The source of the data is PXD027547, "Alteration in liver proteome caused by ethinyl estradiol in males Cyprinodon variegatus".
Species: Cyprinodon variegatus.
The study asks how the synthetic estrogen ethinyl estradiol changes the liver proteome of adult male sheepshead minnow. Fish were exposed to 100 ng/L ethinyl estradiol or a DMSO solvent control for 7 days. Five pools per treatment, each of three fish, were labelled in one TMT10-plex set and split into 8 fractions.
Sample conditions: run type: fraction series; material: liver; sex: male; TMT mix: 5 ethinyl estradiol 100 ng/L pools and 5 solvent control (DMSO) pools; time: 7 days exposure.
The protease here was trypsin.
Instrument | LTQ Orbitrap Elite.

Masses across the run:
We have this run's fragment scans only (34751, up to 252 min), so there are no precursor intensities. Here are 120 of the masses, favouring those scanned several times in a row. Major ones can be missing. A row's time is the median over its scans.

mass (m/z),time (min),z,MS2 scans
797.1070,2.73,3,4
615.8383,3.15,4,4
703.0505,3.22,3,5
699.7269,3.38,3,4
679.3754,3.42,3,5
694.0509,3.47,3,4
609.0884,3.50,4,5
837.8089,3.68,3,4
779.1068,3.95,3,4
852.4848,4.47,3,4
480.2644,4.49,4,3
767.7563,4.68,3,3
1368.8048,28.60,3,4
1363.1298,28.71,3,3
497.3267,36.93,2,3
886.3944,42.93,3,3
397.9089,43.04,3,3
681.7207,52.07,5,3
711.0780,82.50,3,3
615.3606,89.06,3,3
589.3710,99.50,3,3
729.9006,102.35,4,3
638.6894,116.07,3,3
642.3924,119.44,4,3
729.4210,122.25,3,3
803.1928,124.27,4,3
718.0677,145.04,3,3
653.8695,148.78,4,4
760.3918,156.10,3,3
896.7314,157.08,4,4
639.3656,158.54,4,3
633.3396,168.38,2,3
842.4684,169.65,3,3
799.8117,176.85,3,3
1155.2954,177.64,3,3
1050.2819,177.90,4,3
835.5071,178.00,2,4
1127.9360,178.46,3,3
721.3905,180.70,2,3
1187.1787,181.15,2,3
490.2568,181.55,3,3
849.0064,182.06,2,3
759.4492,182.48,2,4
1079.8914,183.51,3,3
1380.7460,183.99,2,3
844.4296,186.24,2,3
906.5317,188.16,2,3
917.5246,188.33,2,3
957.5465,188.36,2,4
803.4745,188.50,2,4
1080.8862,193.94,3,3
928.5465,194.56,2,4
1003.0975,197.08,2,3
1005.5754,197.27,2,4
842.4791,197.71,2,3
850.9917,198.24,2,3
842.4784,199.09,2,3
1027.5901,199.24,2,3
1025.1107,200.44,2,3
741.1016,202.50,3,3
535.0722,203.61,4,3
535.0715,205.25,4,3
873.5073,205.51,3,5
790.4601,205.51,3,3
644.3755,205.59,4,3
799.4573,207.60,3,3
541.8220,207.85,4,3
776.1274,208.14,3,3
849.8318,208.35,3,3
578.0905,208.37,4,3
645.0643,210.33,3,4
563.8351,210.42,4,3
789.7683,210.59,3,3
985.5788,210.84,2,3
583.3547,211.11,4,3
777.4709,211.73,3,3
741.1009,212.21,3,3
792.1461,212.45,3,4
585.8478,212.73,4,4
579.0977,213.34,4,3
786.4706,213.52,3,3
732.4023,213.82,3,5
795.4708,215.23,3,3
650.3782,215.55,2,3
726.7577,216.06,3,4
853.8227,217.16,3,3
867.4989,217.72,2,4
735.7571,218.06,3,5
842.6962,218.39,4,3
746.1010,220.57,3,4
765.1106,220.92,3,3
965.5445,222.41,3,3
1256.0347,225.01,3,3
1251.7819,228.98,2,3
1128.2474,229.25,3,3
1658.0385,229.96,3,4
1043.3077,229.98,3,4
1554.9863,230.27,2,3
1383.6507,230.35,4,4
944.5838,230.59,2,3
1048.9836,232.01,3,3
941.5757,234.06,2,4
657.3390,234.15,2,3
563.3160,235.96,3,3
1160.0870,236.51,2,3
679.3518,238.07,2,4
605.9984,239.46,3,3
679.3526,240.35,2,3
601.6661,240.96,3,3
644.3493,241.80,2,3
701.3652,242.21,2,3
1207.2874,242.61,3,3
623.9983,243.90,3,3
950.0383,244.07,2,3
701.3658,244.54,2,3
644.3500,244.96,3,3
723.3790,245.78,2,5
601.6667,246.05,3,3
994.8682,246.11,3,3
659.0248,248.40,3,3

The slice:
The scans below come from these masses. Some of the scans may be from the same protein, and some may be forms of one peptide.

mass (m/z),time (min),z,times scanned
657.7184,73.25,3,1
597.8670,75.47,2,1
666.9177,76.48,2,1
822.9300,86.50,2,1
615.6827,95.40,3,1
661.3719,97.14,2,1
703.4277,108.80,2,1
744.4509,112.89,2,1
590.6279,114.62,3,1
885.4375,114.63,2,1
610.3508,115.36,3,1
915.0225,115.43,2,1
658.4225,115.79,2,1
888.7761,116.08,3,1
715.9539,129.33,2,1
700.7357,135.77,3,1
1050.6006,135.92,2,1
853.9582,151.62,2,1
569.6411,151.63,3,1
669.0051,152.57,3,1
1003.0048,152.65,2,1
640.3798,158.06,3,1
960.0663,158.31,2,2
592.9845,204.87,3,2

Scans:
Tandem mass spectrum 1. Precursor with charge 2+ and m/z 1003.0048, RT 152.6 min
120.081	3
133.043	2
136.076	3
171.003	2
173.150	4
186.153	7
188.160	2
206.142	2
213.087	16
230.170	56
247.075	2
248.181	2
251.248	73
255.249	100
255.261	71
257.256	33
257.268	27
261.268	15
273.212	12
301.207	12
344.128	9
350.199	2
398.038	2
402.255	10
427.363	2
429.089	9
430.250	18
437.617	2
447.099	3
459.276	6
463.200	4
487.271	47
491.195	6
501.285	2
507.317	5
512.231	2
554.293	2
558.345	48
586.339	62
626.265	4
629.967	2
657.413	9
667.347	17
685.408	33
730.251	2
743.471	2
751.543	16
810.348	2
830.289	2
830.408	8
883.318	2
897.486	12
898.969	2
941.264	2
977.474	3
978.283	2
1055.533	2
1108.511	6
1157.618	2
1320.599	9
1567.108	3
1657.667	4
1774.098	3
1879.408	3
Fragment annotation:
507.317: y2 +MK[TMT6plex]
667.347: y3 +C[Carbamidomethyl]
830.408: y4 +Y
977.474: y5 +F
1108.511: y6 +M
1320.599: y8 +PD
301.207: b1 +[TMT6plex]-A
430.250: b2 +E
487.271: b3 +G
586.339: b4 +V
685.408: b5 +V
897.486: b7 +PD
273.212: a1
402.255: a2
459.276: a3
558.345: a4
657.413: a5
344.128: PDM internal
491.195: PDMF internal
120.081: imm F
133.043: imm C(cam)
136.076: imm Y
230.170: tag ion
Best hit: [TMT6plex]-AEGVVPDMFYC[Carbamidomethyl]MK[TMT6plex]
Probability correct: 0.99

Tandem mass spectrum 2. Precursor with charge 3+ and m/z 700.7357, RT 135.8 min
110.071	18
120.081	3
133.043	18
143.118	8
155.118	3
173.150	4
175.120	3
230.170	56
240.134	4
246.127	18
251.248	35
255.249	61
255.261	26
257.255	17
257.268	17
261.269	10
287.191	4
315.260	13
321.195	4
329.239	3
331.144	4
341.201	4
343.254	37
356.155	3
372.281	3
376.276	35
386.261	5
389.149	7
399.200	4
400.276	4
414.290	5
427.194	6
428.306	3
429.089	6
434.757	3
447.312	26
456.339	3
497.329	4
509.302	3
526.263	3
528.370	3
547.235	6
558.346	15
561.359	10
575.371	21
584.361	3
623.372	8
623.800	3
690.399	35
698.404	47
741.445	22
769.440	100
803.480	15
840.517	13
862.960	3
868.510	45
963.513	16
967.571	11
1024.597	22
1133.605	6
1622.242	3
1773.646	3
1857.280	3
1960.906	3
Fragment annotation:
376.276: y1 +K[TMT6plex]
447.312: y2 +A
575.371: y3 +Q
690.399: y4 +D
803.480: y5 +L
963.513: y6 +C[Carbamidomethyl]
343.254: b1 +[TMT6plex]-L
497.329: b3 +PG
584.361: b4 +S
698.404: b6 +GG
769.440: b7 +A
868.510: b8 +V
967.571: b9 +V
1024.597: b10 +G
558.346: y3-NH3
623.372: b5-H2O
315.260: a1
741.445: a7
840.517: a8
331.144: GLC[Carbamidomethyl] internal
356.155: PGSGG internal
389.149: C[Carbamidomethyl]LD internal
427.194: PGSGGA internal
133.043: imm C(cam)
230.170: tag ion
Best hit: [TMT6plex]-LPGSGGAVVGLC[Carbamidomethyl]LDQAK[TMT6plex]
Probability correct: 0.99

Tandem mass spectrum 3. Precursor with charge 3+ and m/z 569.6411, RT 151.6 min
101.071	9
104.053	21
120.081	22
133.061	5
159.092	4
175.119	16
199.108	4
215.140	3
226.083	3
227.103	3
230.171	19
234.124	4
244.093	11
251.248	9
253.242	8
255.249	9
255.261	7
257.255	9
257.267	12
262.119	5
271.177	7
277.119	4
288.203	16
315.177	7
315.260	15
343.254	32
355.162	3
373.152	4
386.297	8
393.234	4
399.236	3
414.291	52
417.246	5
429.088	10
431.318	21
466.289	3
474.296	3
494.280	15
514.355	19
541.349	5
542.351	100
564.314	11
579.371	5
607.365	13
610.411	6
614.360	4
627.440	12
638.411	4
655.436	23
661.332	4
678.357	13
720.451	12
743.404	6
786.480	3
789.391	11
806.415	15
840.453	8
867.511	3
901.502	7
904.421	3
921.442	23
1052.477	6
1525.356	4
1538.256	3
Fragment annotation:
175.119: y1 +R
288.203: y2 +L
417.246: y3 +E
564.314: y4 +F
678.357: y5 +N
806.415: y6 +Q
921.442: y7 +D
1052.477: y8 +M
343.254: b1 +[TMT6plex]-L
414.291: b2 +A
542.351: b3 +Q
655.436: b4 +L
786.480: b5 +M
901.502: b6 +D
271.177: y2-NH3
399.236: y3-H2O
661.332: y5-NH3
789.391: y6-NH3
904.421: y7-NH3
638.411: b4-NH3
315.260: a1
386.297: a2
514.355: a3
627.440: a4
234.124: NF-CO internal
244.093: DQ internal
262.119: NF internal
277.119: FE internal
101.071: imm Q
104.053: imm M
120.081: imm F
230.171: tag ion
Best hit: [TMT6plex]-LAQLMDQNFELR
Probability correct: 0.99
Another precursor seems to contribute: [TMT6plex]-YTILFPEQLTPR, 3+, precursor 569.66. Ions: b2 494.280, b3 607.365, y5 614.360, b4 720.451, y6 743.404, y7 840.453

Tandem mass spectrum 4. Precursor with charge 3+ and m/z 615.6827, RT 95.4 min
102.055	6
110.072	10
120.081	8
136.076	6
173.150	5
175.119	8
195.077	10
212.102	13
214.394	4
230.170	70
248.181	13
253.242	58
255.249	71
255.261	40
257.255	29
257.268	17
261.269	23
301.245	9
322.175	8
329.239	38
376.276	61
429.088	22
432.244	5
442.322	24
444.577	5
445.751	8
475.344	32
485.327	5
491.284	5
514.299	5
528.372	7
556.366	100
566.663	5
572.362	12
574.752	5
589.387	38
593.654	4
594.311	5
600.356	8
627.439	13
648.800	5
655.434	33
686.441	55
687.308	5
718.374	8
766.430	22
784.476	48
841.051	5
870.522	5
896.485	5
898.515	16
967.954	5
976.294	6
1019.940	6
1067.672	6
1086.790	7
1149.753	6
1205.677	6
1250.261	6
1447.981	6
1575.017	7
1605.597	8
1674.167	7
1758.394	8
Fragment annotation:
376.276: y1 +K[TMT6plex]
475.344: y2 +V
589.387: y3 +N
686.441: y4 +P
329.239: b1 +[TMT6plex]-V
442.322: b2 +L
556.366: b3 +N
655.434: b4 +V
784.476: b5 +E
898.515: b6 +N
572.362: y3-NH3
301.245: a1
528.372: a3
627.439: a4
870.522: a6
212.102: NP internal
102.055: imm E
230.170: tag ion
Best hit: [TMT6plex]-VLNVENM[Oxidation]NPNVK[TMT6plex]
Probability correct: 0.99

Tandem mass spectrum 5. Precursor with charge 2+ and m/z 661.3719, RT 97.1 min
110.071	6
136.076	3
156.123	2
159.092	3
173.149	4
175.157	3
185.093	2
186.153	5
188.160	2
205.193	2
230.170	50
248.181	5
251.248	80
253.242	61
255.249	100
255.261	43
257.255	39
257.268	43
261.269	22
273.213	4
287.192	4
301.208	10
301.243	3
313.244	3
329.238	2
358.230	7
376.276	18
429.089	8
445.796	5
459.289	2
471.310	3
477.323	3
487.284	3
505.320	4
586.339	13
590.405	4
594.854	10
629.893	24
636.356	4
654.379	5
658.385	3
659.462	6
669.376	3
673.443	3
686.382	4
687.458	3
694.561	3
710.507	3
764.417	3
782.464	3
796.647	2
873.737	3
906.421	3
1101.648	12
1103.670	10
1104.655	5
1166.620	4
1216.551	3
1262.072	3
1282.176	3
Fragment annotation:
376.276: y1 +K[TMT6plex]
505.320: y2 +E
636.356: y3 +M
764.417: y4 +Q
301.208: b1 +[TMT6plex]-A
487.284: b2 +W
686.382: b4 +AQ
273.213: a1
459.289: a2
658.385: a4
159.092: imm W
230.170: tag ion
Best hit: [TMT6plex]-AWAQMEK[TMT6plex]
Probability correct: 0.80
Competing matches: something else, 0.20

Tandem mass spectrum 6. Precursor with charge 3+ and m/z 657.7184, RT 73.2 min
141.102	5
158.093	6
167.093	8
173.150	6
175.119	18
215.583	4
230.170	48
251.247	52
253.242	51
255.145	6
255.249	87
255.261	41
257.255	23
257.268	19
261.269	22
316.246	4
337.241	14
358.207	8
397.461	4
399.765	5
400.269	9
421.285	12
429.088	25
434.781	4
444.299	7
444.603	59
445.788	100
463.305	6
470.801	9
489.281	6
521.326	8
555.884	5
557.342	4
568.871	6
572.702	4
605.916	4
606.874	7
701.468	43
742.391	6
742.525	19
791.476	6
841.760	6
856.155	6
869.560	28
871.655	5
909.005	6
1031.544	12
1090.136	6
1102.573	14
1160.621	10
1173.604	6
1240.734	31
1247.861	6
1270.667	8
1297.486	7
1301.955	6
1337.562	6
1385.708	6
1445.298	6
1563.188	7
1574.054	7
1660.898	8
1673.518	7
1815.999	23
Fragment annotation:
175.119: y1 +R
489.281: y4 +NTV
1031.544: y9
1102.573: y10 +A
1173.604: y11 +A
1270.667: y12 +P
701.468: b2 +[TMT6plex]-K[TMT6plex]N
399.765: b3^2 +P
869.560: b4 +A
470.801: b5^2 +A
521.326: b6^2 +T
1240.734: b8 +AQ
158.093: y1-NH3
358.207: y3-NH3
230.170: tag ion
Best hit: [TMT6plex]-K[TMT6plex]NPAATAQLENTVR
Probability correct: 0.99

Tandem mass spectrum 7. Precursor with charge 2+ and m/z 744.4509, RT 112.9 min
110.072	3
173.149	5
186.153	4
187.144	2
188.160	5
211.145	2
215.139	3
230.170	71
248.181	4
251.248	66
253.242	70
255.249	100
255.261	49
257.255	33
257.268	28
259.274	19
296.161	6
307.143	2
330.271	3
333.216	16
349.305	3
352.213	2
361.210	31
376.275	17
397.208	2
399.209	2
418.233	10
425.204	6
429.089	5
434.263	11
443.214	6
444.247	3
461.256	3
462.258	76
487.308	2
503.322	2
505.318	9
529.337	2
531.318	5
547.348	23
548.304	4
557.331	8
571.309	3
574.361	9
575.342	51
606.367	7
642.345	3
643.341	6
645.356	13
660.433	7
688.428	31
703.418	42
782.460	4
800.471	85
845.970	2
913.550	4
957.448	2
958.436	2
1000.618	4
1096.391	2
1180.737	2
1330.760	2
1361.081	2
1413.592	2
Fragment annotation:
376.275: y1 +K[TMT6plex]
505.318: y2 +E
606.367: y3 +T
703.418: y4 +P
352.213: y4^2
800.471: y5 +P
913.550: y6 +L
361.210: b1 +[TMT6plex]-M
462.258: b2 +T
575.342: b3 +I
688.428: b4 +L
487.308: y2-H2O
782.460: y5-H2O
444.247: b2-H2O
557.331: b3-H2O
333.216: a1
434.263: a2
547.348: a3
660.433: a4
187.144: TI-CO internal
211.145: LP internal
215.139: TI internal
296.161: PPT internal
425.204: PPTE internal
230.170: tag ion
Best hit: [TMT6plex]-MTILPPTEK[TMT6plex]
Probability correct: 0.99

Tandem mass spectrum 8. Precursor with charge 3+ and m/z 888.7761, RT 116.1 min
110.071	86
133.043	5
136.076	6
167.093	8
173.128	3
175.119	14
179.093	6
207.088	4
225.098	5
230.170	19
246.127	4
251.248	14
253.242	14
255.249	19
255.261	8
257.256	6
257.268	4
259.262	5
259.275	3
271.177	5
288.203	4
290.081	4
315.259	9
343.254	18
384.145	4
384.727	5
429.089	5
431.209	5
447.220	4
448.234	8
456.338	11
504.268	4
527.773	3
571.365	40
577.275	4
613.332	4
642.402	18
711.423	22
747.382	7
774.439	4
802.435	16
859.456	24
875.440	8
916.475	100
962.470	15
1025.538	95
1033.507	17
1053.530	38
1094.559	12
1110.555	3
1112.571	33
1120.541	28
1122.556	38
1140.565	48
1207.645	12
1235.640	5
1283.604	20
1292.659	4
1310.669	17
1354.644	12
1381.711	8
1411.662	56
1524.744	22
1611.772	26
Fragment annotation:
175.119: y1 +R
288.203: y2 +I
448.234: y3 +C[Carbamidomethyl]
577.275: y4 +E
747.382: y6 +GI
875.440: y7 +Q
962.470: y8 +S
1033.507: y9 +A
1120.541: y10 +S
1283.604: y11 +Y
1354.644: y12 +A
1411.662: y13 +G
1524.744: y14 +I
1611.772: y15 +S
343.254: b1 +[TMT6plex]-I
456.338: b2 +L
571.365: b3 +D
642.402: b4 +A
802.435: b5 +C[Carbamidomethyl]
859.456: b6 +G
916.475: b7 +G
1053.530: b8 +H
1140.565: b9 +S
1310.669: b11 +IG
1381.711: b12 +A
271.177: y2-NH3
431.209: y3-NH3
1122.556: b9-H2O
1235.640: b10-H2O
1292.659: b11-H2O
315.259: a1
774.439: a5
1025.538: a8
1112.571: a9
207.088: HS-H2O internal
225.098: HS internal
290.081: EC[Carbamidomethyl] internal
110.071: imm H
133.043: imm C(cam)
136.076: imm Y
230.170: tag ion
Best hit: [TMT6plex]-ILDAC[Carbamidomethyl]GGHSIGAYSASQGIEC[Carbamidomethyl]IR
Probability correct: 0.99

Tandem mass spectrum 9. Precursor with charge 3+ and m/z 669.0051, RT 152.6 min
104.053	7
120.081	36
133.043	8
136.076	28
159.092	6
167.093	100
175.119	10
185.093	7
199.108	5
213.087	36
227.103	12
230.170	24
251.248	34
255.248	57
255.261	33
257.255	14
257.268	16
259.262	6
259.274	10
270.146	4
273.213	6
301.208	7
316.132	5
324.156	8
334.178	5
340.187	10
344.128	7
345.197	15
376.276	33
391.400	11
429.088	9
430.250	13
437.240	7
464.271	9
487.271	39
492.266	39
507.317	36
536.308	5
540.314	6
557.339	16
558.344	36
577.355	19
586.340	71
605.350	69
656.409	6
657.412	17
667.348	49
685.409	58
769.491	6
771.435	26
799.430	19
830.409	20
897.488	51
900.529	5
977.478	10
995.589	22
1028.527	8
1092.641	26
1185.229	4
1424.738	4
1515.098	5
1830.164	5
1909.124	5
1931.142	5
The same neutral mass as scan 1, in a different charge state and at about the same time. Shared peaks include scan 1's b3, b4, b5, b7, y2, y3, y4 and y5.
Fragment annotation:
376.276: y1 +K[TMT6plex]
507.317: y2 +M
667.348: y3 +C[Carbamidomethyl]
334.178: y3^2
830.409: y4 +Y
977.478: y5 +F
301.208: b1 +[TMT6plex]-A
430.250: b2 +E
487.271: b3 +G
586.340: b4 +V
685.409: b5 +V
897.488: b7 +PD
1028.527: b8 +M
273.213: a1
558.344: a4
657.412: a5
344.128: PDM internal
104.053: imm M
120.081: imm F
133.043: imm C(cam)
136.076: imm Y
230.170: tag ion
Best hit: [TMT6plex]-AEGVVPDMFYC[Carbamidomethyl]MK[TMT6plex]
Probability correct: 0.99

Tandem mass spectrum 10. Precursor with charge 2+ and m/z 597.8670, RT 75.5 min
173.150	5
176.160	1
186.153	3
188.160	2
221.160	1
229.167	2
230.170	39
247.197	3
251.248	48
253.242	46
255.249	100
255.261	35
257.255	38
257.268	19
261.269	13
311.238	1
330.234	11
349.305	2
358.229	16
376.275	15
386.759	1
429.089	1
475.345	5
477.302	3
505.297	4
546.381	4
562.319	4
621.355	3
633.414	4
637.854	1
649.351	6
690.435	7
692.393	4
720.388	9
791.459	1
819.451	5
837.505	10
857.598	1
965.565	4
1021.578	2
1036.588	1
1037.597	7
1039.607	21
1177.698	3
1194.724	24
Fragment annotation:
376.275: y1 +K[TMT6plex]
475.345: y2 +V
546.381: y3 +A
633.414: y4 +S
690.435: y5 +G
837.505: y6 +F
358.229: b1 +[TMT6plex]-Q
505.297: b2 +F
562.319: b3 +G
649.351: b4 +S
720.388: b5 +A
819.451: b6 +V
330.234: a1
477.302: a2
621.355: a4
692.393: a5
791.459: a6
1194.724: prec
230.170: tag ion
Best hit: [TMT6plex]-QFGSAVK[TMT6plex]
Probability correct: 0.99

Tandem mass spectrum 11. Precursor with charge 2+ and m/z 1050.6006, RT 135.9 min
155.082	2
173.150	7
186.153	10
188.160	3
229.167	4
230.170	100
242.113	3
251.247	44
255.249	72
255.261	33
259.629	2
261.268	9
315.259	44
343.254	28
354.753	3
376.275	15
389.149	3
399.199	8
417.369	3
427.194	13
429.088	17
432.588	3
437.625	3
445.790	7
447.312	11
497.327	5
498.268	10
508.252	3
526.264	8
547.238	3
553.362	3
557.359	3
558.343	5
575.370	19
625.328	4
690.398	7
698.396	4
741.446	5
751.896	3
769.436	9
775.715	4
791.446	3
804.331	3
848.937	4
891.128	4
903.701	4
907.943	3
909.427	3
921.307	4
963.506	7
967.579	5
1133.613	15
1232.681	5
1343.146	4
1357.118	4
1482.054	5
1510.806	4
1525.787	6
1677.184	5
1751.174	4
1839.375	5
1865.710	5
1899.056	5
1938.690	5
The same neutral mass as scan 2, in a different charge state and at about the same time. Recurring here: that scan's b6, b7, b9, y1, y2, y3, y4 and y6.
Fragment annotation:
376.275: y1 +K[TMT6plex]
447.312: y2 +A
575.370: y3 +Q
690.398: y4 +D
963.506: y6 +C[Carbamidomethyl]L
1133.613: y8 +GL
1232.681: y9 +V
343.254: b1 +[TMT6plex]-L
497.327: b3 +PG
698.396: b6 +SGG
769.436: b7 +A
967.579: b9 +VV
557.359: y3-H2O
558.343: y3-NH3
315.259: a1
741.446: a7
242.113: PGS internal
389.149: C[Carbamidomethyl]LD internal
427.194: PGSGGA internal
230.170: tag ion
Best hit: [TMT6plex]-LPGSGGAVVGLC[Carbamidomethyl]LDQAK[TMT6plex]
Probability correct: 0.99

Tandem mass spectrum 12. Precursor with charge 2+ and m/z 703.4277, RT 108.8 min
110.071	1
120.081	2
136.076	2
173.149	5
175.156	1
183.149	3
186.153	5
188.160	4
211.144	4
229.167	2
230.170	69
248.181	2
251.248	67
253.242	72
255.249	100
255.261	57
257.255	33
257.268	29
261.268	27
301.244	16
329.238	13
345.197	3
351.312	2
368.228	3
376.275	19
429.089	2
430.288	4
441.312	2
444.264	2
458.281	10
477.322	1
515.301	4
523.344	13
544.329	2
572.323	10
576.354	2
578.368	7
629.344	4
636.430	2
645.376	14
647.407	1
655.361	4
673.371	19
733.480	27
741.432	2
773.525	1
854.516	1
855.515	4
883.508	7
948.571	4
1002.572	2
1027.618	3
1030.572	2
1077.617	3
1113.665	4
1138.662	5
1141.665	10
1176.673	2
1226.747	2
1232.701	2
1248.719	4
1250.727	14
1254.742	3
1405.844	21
Fragment annotation:
376.275: y1 +K[TMT6plex]
523.344: y2 +F
636.430: y3 +L
733.480: y4 +P
948.571: y7 +GGT
1077.617: y8 +E
329.238: b1 +[TMT6plex]-V
458.281: b2 +E
515.301: b3 +G
572.323: b4 +G
673.371: b5 +T
883.508: b7 +PL
1030.572: b8 +F
655.361: b5-H2O
301.244: a1
430.288: a2
544.329: a4
645.376: a5
855.515: a7
1405.844: prec
120.081: imm F
230.170: tag ion
Best hit: [TMT6plex]-VEGGTPLFK[TMT6plex]
Probability correct: 0.99

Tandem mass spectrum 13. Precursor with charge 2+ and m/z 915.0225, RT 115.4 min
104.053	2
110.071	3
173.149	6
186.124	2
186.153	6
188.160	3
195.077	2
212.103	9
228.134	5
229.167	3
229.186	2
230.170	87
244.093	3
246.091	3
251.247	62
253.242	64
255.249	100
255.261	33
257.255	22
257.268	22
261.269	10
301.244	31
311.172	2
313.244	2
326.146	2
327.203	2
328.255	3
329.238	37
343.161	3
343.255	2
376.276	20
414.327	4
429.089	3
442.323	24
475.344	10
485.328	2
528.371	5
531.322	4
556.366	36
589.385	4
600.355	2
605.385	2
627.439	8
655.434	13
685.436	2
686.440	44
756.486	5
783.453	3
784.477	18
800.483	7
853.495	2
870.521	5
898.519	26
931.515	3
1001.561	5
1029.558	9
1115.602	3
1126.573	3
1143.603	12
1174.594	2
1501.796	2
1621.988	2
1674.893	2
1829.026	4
Against scan 4, this peptide measures about 16.00 Da lighter. The peaks in common include scan 4's b3, b4, b5, b6, y1, y2, y3 and y4.
Fragment annotation:
376.276: y1 +K[TMT6plex]
475.344: y2 +V
589.385: y3 +N
686.440: y4 +P
800.483: y5 +N
931.515: y6 +M
329.238: b1 +[TMT6plex]-V
442.323: b2 +L
556.366: b3 +N
655.434: b4 +V
784.477: b5 +E
898.519: b6 +N
1029.558: b7 +M
1143.603: b8 +N
783.453: y5-NH3
1126.573: b8-NH3
301.244: a1
414.327: a2
528.371: a3
627.439: a4
756.486: a5
870.521: a6
1001.561: a7
1115.602: a8
1829.026: prec
311.172: PNV internal
326.146: NPN internal
327.203: LNV internal
343.161: NVE internal
104.053: imm M
230.170: tag ion
Best hit: [TMT6plex]-VLNVENMNPNVK[TMT6plex]
Probability correct: 0.99

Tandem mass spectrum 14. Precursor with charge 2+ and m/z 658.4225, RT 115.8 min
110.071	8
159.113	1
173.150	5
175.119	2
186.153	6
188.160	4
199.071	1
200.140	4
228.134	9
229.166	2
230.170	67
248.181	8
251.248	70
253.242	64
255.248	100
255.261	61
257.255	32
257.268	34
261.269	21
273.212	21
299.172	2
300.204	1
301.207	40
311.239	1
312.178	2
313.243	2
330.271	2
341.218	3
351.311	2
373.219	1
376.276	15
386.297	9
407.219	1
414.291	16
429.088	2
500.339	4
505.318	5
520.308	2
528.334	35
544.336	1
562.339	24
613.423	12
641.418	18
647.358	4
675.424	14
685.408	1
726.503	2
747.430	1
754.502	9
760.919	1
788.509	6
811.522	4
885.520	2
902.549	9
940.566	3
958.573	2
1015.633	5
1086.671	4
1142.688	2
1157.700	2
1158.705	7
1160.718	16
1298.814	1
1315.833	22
Fragment annotation:
376.276: y1 +K[TMT6plex]
505.318: y2 +E
562.339: y3 +G
675.424: y4 +L
788.509: y5 +L
902.549: y6 +N
1015.633: y7 +I
301.207: b1 +[TMT6plex]-A
414.291: b2 +I
528.334: b3 +N
641.418: b4 +L
754.502: b5 +L
811.522: b6 +G
940.566: b7 +E
885.520: y6-NH3
273.212: a1
386.297: a2
500.339: a3
613.423: a4
726.503: a5
1315.833: prec
341.218: INL internal
230.170: tag ion
Best hit: [TMT6plex]-AINLLGEK[TMT6plex]
Probability correct: 0.99

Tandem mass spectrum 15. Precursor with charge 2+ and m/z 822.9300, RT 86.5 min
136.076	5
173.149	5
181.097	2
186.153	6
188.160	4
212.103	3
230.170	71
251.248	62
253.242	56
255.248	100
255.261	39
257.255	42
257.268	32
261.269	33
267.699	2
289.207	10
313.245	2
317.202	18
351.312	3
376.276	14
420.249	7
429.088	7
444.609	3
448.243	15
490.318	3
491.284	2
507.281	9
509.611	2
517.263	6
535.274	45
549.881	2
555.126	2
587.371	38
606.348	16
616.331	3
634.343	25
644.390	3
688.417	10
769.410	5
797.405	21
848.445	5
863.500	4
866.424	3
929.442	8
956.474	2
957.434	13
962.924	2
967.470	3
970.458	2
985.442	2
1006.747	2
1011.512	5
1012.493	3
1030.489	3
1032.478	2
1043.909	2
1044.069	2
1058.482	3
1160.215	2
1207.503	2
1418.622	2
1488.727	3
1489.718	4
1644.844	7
Fragment annotation:
376.276: y1 +K[TMT6plex]
490.318: y2 +N
587.371: y3 +P
688.417: y4 +T
848.445: y5 +C[Carbamidomethyl]
1011.512: y6 +Y
317.202: b1 +[TMT6plex]-S
448.243: b2 +M
535.274: b3 +S
634.343: b4 +V
797.405: b5 +Y
957.434: b6 +C[Carbamidomethyl]
1058.482: b7 +T
517.263: b3-H2O
616.331: b4-H2O
289.207: a1
420.249: a2
507.281: a3
606.348: a4
769.410: a5
929.442: a6
1030.489: a7
1644.844: prec
136.076: imm Y
230.170: tag ion
Best hit: [TMT6plex]-SMSVYC[Carbamidomethyl]TPNK[TMT6plex]
Probability correct: 0.99

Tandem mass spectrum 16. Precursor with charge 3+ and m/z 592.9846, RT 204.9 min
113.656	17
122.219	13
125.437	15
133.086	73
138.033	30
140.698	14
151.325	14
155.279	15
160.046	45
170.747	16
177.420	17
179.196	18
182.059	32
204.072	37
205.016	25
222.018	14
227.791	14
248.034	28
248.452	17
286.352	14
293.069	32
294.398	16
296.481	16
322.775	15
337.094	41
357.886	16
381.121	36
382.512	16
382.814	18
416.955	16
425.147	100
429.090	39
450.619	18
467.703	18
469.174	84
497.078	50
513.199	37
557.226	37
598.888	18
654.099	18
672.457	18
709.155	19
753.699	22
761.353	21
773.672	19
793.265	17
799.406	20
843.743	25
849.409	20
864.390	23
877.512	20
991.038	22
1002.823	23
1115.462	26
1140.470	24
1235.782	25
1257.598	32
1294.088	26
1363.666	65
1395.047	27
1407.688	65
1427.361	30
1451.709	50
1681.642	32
Fragment annotation: -
Best hit: unknown

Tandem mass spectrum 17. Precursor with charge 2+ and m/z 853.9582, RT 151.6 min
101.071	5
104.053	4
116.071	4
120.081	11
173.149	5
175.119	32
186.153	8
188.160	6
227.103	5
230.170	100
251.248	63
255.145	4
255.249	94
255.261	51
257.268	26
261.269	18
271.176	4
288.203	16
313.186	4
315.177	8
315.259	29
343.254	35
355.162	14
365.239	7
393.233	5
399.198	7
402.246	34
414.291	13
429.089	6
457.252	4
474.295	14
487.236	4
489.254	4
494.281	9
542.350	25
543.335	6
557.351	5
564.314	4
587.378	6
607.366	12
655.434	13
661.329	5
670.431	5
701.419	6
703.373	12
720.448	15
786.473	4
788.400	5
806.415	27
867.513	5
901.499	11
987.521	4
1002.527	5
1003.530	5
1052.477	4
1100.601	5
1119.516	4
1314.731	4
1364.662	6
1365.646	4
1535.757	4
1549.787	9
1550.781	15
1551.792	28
Same neutral mass as scan 3, in a different charge state and at about the same time. Recurring here: that scan's b4, b5, b6, y1, y2, y4, y6 and y8.
Fragment annotation:
175.119: y1 +R
288.203: y2 +L
564.314: y4 +FE
806.415: y6 +QN
1052.477: y8 +MD
1364.662: y11 +AQL
343.254: b1 +[TMT6plex]-L
414.291: b2 +A
542.350: b3 +Q
655.434: b4 +L
786.473: b5 +M
901.499: b6 +D
271.176: y2-NH3
661.329: y5-NH3
788.400: y6-H2O
315.259: a1
313.186: AQL internal
101.071: imm Q
104.053: imm M
120.081: imm F
230.170: tag ion
Best hit: [TMT6plex]-LAQLMDQNFELR
Probability correct: 0.99
Another precursor seems to contribute: [TMT6plex]-YTILFPEQLTPR, 2+, precursor 853.99. Ions: b2 494.281, b3 607.366, b4 720.448, b5 867.513, y8 987.521

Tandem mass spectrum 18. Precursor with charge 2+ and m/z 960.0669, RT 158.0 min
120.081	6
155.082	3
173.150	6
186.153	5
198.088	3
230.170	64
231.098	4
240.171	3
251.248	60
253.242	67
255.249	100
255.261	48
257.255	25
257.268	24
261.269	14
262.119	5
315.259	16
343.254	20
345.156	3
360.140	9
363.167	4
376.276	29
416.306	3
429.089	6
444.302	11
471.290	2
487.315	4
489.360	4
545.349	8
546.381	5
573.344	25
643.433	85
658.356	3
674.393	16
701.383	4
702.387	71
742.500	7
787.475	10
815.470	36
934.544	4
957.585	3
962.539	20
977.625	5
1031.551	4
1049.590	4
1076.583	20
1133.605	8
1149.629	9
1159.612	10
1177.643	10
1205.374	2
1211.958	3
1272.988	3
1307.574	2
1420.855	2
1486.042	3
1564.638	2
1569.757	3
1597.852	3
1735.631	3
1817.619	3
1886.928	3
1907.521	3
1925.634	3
Fragment annotation:
376.276: y1 +K[TMT6plex]
489.360: y2 +I
546.381: y3 +G
643.433: y4 +P
742.500: y5 +V
957.585: y7 +NT
343.254: b1 +[TMT6plex]-L
444.302: b2 +T
573.344: b3 +E
702.387: b4 +E
815.470: b5 +I
962.539: b6 +F
1076.583: b7 +N
1159.612: b8-H2O
315.259: a1
416.306: a2
545.349: a3
674.393: a4
787.475: a5
934.544: a6
155.082: PG internal
231.098: TE internal
262.119: FN internal
345.156: FNT-H2O internal
360.140: TEE internal
363.167: FNT internal
120.081: imm F
230.170: tag ion
Best hit: [TMT6plex]-LTEEIFNTVPGIK[TMT6plex]
Probability correct: 0.99

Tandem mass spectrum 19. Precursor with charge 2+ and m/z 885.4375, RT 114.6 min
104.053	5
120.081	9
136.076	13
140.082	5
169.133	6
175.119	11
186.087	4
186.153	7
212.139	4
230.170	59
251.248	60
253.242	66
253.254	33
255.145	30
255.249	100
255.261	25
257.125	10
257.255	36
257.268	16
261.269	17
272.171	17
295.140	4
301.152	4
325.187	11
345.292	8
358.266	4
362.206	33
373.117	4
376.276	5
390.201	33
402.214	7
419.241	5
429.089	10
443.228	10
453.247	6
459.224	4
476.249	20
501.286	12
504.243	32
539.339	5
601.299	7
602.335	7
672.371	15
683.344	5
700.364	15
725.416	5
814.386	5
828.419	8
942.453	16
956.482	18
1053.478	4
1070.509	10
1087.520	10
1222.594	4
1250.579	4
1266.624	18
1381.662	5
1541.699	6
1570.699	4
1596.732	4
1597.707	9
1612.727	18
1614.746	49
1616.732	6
Fragment annotation:
175.119: y1 +R
272.171: y2 +P
419.241: y3 +F
683.344: y5 +YT
814.386: y6 +M
942.453: y8 +GA
1070.509: y9 +Q
1266.624: y11 +PV
390.201: b1 +[TMT6plex]-C[Carbamidomethyl]
504.243: b2 +N
601.299: b3 +P
700.364: b4 +V
828.419: b5 +Q
956.482: b7 +GA
1087.520: b8 +M
1250.579: b9 +Y
255.145: y2-NH3
402.214: y3-NH3
1053.478: y9-NH3
362.206: a1
476.249: a2
672.371: a4
1222.594: a9
257.125: QGA internal
325.187: PVQ internal
453.247: PVQGA internal
104.053: imm M
120.081: imm F
136.076: imm Y
230.170: tag ion
Best hit: [TMT6plex]-C[Carbamidomethyl]NPVQGAMYTFPR
Probability correct: 0.99

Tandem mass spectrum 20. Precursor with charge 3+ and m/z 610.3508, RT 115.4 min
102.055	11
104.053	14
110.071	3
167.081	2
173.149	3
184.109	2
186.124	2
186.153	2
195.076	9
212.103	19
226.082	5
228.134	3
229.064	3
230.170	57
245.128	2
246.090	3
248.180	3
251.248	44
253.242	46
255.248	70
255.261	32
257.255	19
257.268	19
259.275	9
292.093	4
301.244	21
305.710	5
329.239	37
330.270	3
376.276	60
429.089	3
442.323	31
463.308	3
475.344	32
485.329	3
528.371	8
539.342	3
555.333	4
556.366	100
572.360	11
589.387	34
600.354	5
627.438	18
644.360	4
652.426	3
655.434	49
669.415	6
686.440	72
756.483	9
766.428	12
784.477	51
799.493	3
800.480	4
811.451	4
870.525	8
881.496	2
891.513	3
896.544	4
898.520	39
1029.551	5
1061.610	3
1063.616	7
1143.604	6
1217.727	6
Same neutral mass as scan 13, at another charge and at about the same time. The peaks in common include scan 13's b6, b7, b8, y1, y2, y3, y4 and y5.
Fragment annotation:
376.276: y1 +K[TMT6plex]
475.344: y2 +V
589.387: y3 +N
686.440: y4 +P
800.480: y5 +N
329.239: b1 +[TMT6plex]-V
442.323: b2 +L
556.366: b3 +N
655.434: b4 +V
784.477: b5 +E
898.520: b6 +N
1029.551: b7 +M
1143.604: b8 +N
572.360: y3-NH3
669.415: y4-NH3
539.342: b3-NH3
881.496: b6-NH3
301.244: a1
528.371: a3
627.438: a4
756.483: a5
870.525: a6
184.109: NP-CO internal
212.103: NP internal
228.134: LN internal
246.090: NM internal
102.055: imm E
104.053: imm M
230.170: tag ion
Best hit: [TMT6plex]-VLNVENMNPNVK[TMT6plex]
Probability correct: 0.99

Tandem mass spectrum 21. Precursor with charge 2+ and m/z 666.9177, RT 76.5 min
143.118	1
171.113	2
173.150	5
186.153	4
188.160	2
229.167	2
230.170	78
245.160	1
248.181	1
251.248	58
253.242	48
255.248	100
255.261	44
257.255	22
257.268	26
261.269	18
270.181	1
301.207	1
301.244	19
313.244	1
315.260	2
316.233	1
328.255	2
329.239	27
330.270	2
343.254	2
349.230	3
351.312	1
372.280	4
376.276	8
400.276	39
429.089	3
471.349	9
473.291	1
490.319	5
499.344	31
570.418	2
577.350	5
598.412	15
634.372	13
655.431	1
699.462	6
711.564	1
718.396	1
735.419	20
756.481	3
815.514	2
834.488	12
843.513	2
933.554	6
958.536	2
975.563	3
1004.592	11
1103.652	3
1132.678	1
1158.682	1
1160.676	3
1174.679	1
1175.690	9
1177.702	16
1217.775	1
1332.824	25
Fragment annotation:
376.276: y1 +K[TMT6plex]
490.319: y2 +N
577.350: y3 +S
634.372: y4 +G
735.419: y5 +T
834.488: y6 +V
933.554: y7 +V
1004.592: y8 +A
329.239: b1 +[TMT6plex]-V
400.276: b2 +A
499.344: b3 +V
598.412: b4 +V
699.462: b5 +T
756.481: b6 +G
843.513: b7 +S
473.291: y2-NH3
718.396: y5-NH3
301.244: a1
372.280: a2
471.349: a3
570.418: a4
815.514: a7
1332.824: prec
270.181: AVV internal
230.170: tag ion
Best hit: [TMT6plex]-VAVVTGSNK[TMT6plex]
Probability correct: 0.99

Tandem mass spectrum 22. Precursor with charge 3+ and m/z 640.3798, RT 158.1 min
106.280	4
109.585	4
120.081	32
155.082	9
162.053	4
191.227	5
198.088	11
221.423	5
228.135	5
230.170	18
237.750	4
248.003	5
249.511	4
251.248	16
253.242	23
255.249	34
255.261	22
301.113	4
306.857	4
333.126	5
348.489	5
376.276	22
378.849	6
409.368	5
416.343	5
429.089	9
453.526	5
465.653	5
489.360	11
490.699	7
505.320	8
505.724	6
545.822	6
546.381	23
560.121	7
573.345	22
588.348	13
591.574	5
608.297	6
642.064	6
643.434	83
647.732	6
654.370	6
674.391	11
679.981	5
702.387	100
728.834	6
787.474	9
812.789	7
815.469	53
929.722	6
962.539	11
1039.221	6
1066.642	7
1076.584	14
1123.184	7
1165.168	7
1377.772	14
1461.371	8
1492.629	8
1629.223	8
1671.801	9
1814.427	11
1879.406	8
The same neutral mass as scan 18, in a different charge state and at about the same time. The peaks in common include scan 18's b4, b5, b6, b7, y1, y2, y3 and y4.
Fragment annotation:
376.276: y1 +K[TMT6plex]
489.360: y2 +I
546.381: y3 +G
643.434: y4 +P
573.345: b3 +[TMT6plex]-LTE
702.387: b4 +E
815.469: b5 +I
962.539: b6 +F
1076.584: b7 +N
674.391: a4
787.474: a5
155.082: PG internal
120.081: imm F
230.170: tag ion
Best hit: [TMT6plex]-LTEEIFNTVPGIK[TMT6plex]
Probability correct: 0.99

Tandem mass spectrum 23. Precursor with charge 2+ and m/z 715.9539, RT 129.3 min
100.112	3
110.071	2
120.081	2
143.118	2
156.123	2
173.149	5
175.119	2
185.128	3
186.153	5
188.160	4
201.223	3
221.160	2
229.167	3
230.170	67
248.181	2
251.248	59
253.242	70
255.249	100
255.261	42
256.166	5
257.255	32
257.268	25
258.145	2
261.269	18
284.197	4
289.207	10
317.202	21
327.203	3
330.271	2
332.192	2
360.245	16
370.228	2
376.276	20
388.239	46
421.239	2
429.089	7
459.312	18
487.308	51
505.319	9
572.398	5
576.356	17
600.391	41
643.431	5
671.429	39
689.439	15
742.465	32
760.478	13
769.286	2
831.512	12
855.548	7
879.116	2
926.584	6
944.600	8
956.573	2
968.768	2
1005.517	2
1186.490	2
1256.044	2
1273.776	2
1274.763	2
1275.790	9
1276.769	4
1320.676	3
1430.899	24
Fragment annotation:
376.276: y1 +K[TMT6plex]
505.319: y2 +E
576.356: y3 +A
689.439: y4 +L
760.478: y5 +A
831.512: y6 +A
944.600: y7 +L
317.202: b1 +[TMT6plex]-S
388.239: b2 +A
487.308: b3 +V
600.391: b4 +L
671.429: b5 +A
742.465: b6 +A
855.548: b7 +L
926.584: b8 +A
370.228: b2-H2O
289.207: a1
360.245: a2
459.312: a3
572.398: a4
643.431: a5
1430.899: prec
185.128: LA internal
256.166: LAA internal
284.197: AVL internal
327.203: AALA internal
230.170: tag ion
Best hit: [TMT6plex]-SAVLAALAEK[TMT6plex]
Probability correct: 0.99

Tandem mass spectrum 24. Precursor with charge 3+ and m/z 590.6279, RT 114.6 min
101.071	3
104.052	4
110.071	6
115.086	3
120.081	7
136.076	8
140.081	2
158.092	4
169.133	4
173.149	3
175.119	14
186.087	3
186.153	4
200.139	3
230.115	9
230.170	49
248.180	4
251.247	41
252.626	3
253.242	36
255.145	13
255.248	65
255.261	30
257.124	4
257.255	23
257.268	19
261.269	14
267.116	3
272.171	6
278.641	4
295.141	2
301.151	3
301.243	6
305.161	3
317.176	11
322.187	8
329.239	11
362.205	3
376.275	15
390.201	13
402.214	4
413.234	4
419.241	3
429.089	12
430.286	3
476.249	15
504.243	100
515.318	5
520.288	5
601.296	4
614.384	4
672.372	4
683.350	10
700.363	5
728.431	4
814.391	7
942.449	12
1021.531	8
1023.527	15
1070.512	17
Same neutral mass as scan 19, at another charge and at about the same time. The peaks in common include scan 19's b4, y1, y2, y3, y5, y6, y8 and y9.
Fragment annotation:
175.119: y1 +R
272.171: y2 +P
419.241: y3 +F
520.288: y4 +T
683.350: y5 +Y
814.391: y6 +M
942.449: y8 +GA
1070.512: y9 +Q
390.201: b1 +[TMT6plex]-C[Carbamidomethyl]
504.243: b2 +N
601.296: b3 +P
700.363: b4 +V
158.092: y1-NH3
255.145: y2-NH3
402.214: y3-NH3
362.205: a1
476.249: a2
672.372: a4
257.124: QGA internal
101.071: imm Q
104.052: imm M
120.081: imm F
136.076: imm Y
230.170: tag ion
Best hit: [TMT6plex]-C[Carbamidomethyl]NPVQGAMYTFPR
Probability correct: 0.99

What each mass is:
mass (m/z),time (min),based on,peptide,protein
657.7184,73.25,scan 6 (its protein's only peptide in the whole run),[TMT6plex]-K[TMT6plex]NPAATAQLENTVR,Peroxisomal membrane protein PEX16 (A0A3Q2E509) (rests on one peptide)
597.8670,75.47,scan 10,[TMT6plex]-QFGSAVK[TMT6plex],Glucuronokinase with putative uridyl pyrophosphorylase (A0A3Q2CA97)
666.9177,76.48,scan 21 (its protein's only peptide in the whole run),[TMT6plex]-VAVVTGSNK[TMT6plex],Carbonyl reductase [NADPH] 1-like (A0A3Q2D9J1) (rests on one peptide)
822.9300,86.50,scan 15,[TMT6plex]-SMSVYC[Carbamidomethyl]TPNK[TMT6plex],Calcium-transporting ATPase (A0A3Q2G8D6)
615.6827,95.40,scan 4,[TMT6plex]-VLNVENM[Oxidation]NPNVK[TMT6plex],alanine transaminase (A0A3Q2CKY3)
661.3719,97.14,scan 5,[TMT6plex]-AWAQMEK[TMT6plex] (uncertain),"alanine transaminase (A0A3Q2CKY3), if the peptide is right"
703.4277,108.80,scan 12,[TMT6plex]-VEGGTPLFK[TMT6plex],"Dihydrolipoyllysine-residue succinyltransferase component of 2-oxoglutarate dehydrogenase complex, mitochondrial (A0A3Q2DIG8)"
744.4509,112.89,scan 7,[TMT6plex]-MTILPPTEK[TMT6plex],alanine transaminase (A0A3Q2CKY3)
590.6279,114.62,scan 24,[TMT6plex]-C[Carbamidomethyl]NPVQGAMYTFPR,alanine transaminase (A0A3Q2CKY3)
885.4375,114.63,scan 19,[TMT6plex]-C[Carbamidomethyl]NPVQGAMYTFPR,alanine transaminase (A0A3Q2CKY3)
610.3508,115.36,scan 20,[TMT6plex]-VLNVENMNPNVK[TMT6plex],alanine transaminase (A0A3Q2CKY3)
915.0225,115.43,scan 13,[TMT6plex]-VLNVENMNPNVK[TMT6plex],alanine transaminase (A0A3Q2CKY3)
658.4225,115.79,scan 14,[TMT6plex]-AINLLGEK[TMT6plex],"Dihydrolipoyllysine-residue succinyltransferase component of 2-oxoglutarate dehydrogenase complex, mitochondrial (A0A3Q2DIG8)"
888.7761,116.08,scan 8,[TMT6plex]-ILDAC[Carbamidomethyl]GGHSIGAYSASQGIEC[Carbamidomethyl]IR,alanine transaminase (A0A3Q2CKY3)
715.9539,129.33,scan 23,[TMT6plex]-SAVLAALAEK[TMT6plex],alanine transaminase (A0A3Q2CKY3)
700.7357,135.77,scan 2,[TMT6plex]-LPGSGGAVVGLC[Carbamidomethyl]LDQAK[TMT6plex],Glucuronokinase with putative uridyl pyrophosphorylase (A0A3Q2CA97)
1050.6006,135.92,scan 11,[TMT6plex]-LPGSGGAVVGLC[Carbamidomethyl]LDQAK[TMT6plex],Glucuronokinase with putative uridyl pyrophosphorylase (A0A3Q2CA97)
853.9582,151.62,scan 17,[TMT6plex]-LAQLMDQNFELR,Glucuronokinase with putative uridyl pyrophosphorylase (A0A3Q2CA97)
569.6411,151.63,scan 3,[TMT6plex]-LAQLMDQNFELR,Glucuronokinase with putative uridyl pyrophosphorylase (A0A3Q2CA97)
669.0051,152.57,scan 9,[TMT6plex]-AEGVVPDMFYC[Carbamidomethyl]MK[TMT6plex],alanine transaminase (A0A3Q2CKY3)
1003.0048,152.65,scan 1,[TMT6plex]-AEGVVPDMFYC[Carbamidomethyl]MK[TMT6plex],alanine transaminase (A0A3Q2CKY3)
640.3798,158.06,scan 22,[TMT6plex]-LTEEIFNTVPGIK[TMT6plex],alanine transaminase (A0A3Q2CKY3)
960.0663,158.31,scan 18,[TMT6plex]-LTEEIFNTVPGIK[TMT6plex],alanine transaminase (A0A3Q2CKY3)
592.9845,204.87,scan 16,unassigned,-

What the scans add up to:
- Scans 1, 4, 7, 8, 9, 13, 18, 19, 20, 22, 23 and 24: 7 peptides of alanine transaminase (A0A3Q2CKY3). These scans cover residues 523-534, 614-636, 883-892, 895-920, 931-943 and 969-977 of its 997 residues. Scan 5 may belong here too.
- Scans 2, 3, 10, 11 and 17: 3 peptides of Glucuronokinase with putative uridyl pyrophosphorylase (A0A3Q2CA97). These scans cover residues 461-472 and 494-517 of its 536 residues.
- Scans 12 and 14: 2 peptides of Dihydrolipoyllysine-residue succinyltransferase component of 2-oxoglutarate dehydrogenase complex, mitochondrial (A0A3Q2DIG8). These scans cover residues 134-142 and 354-361 of its 461 residues.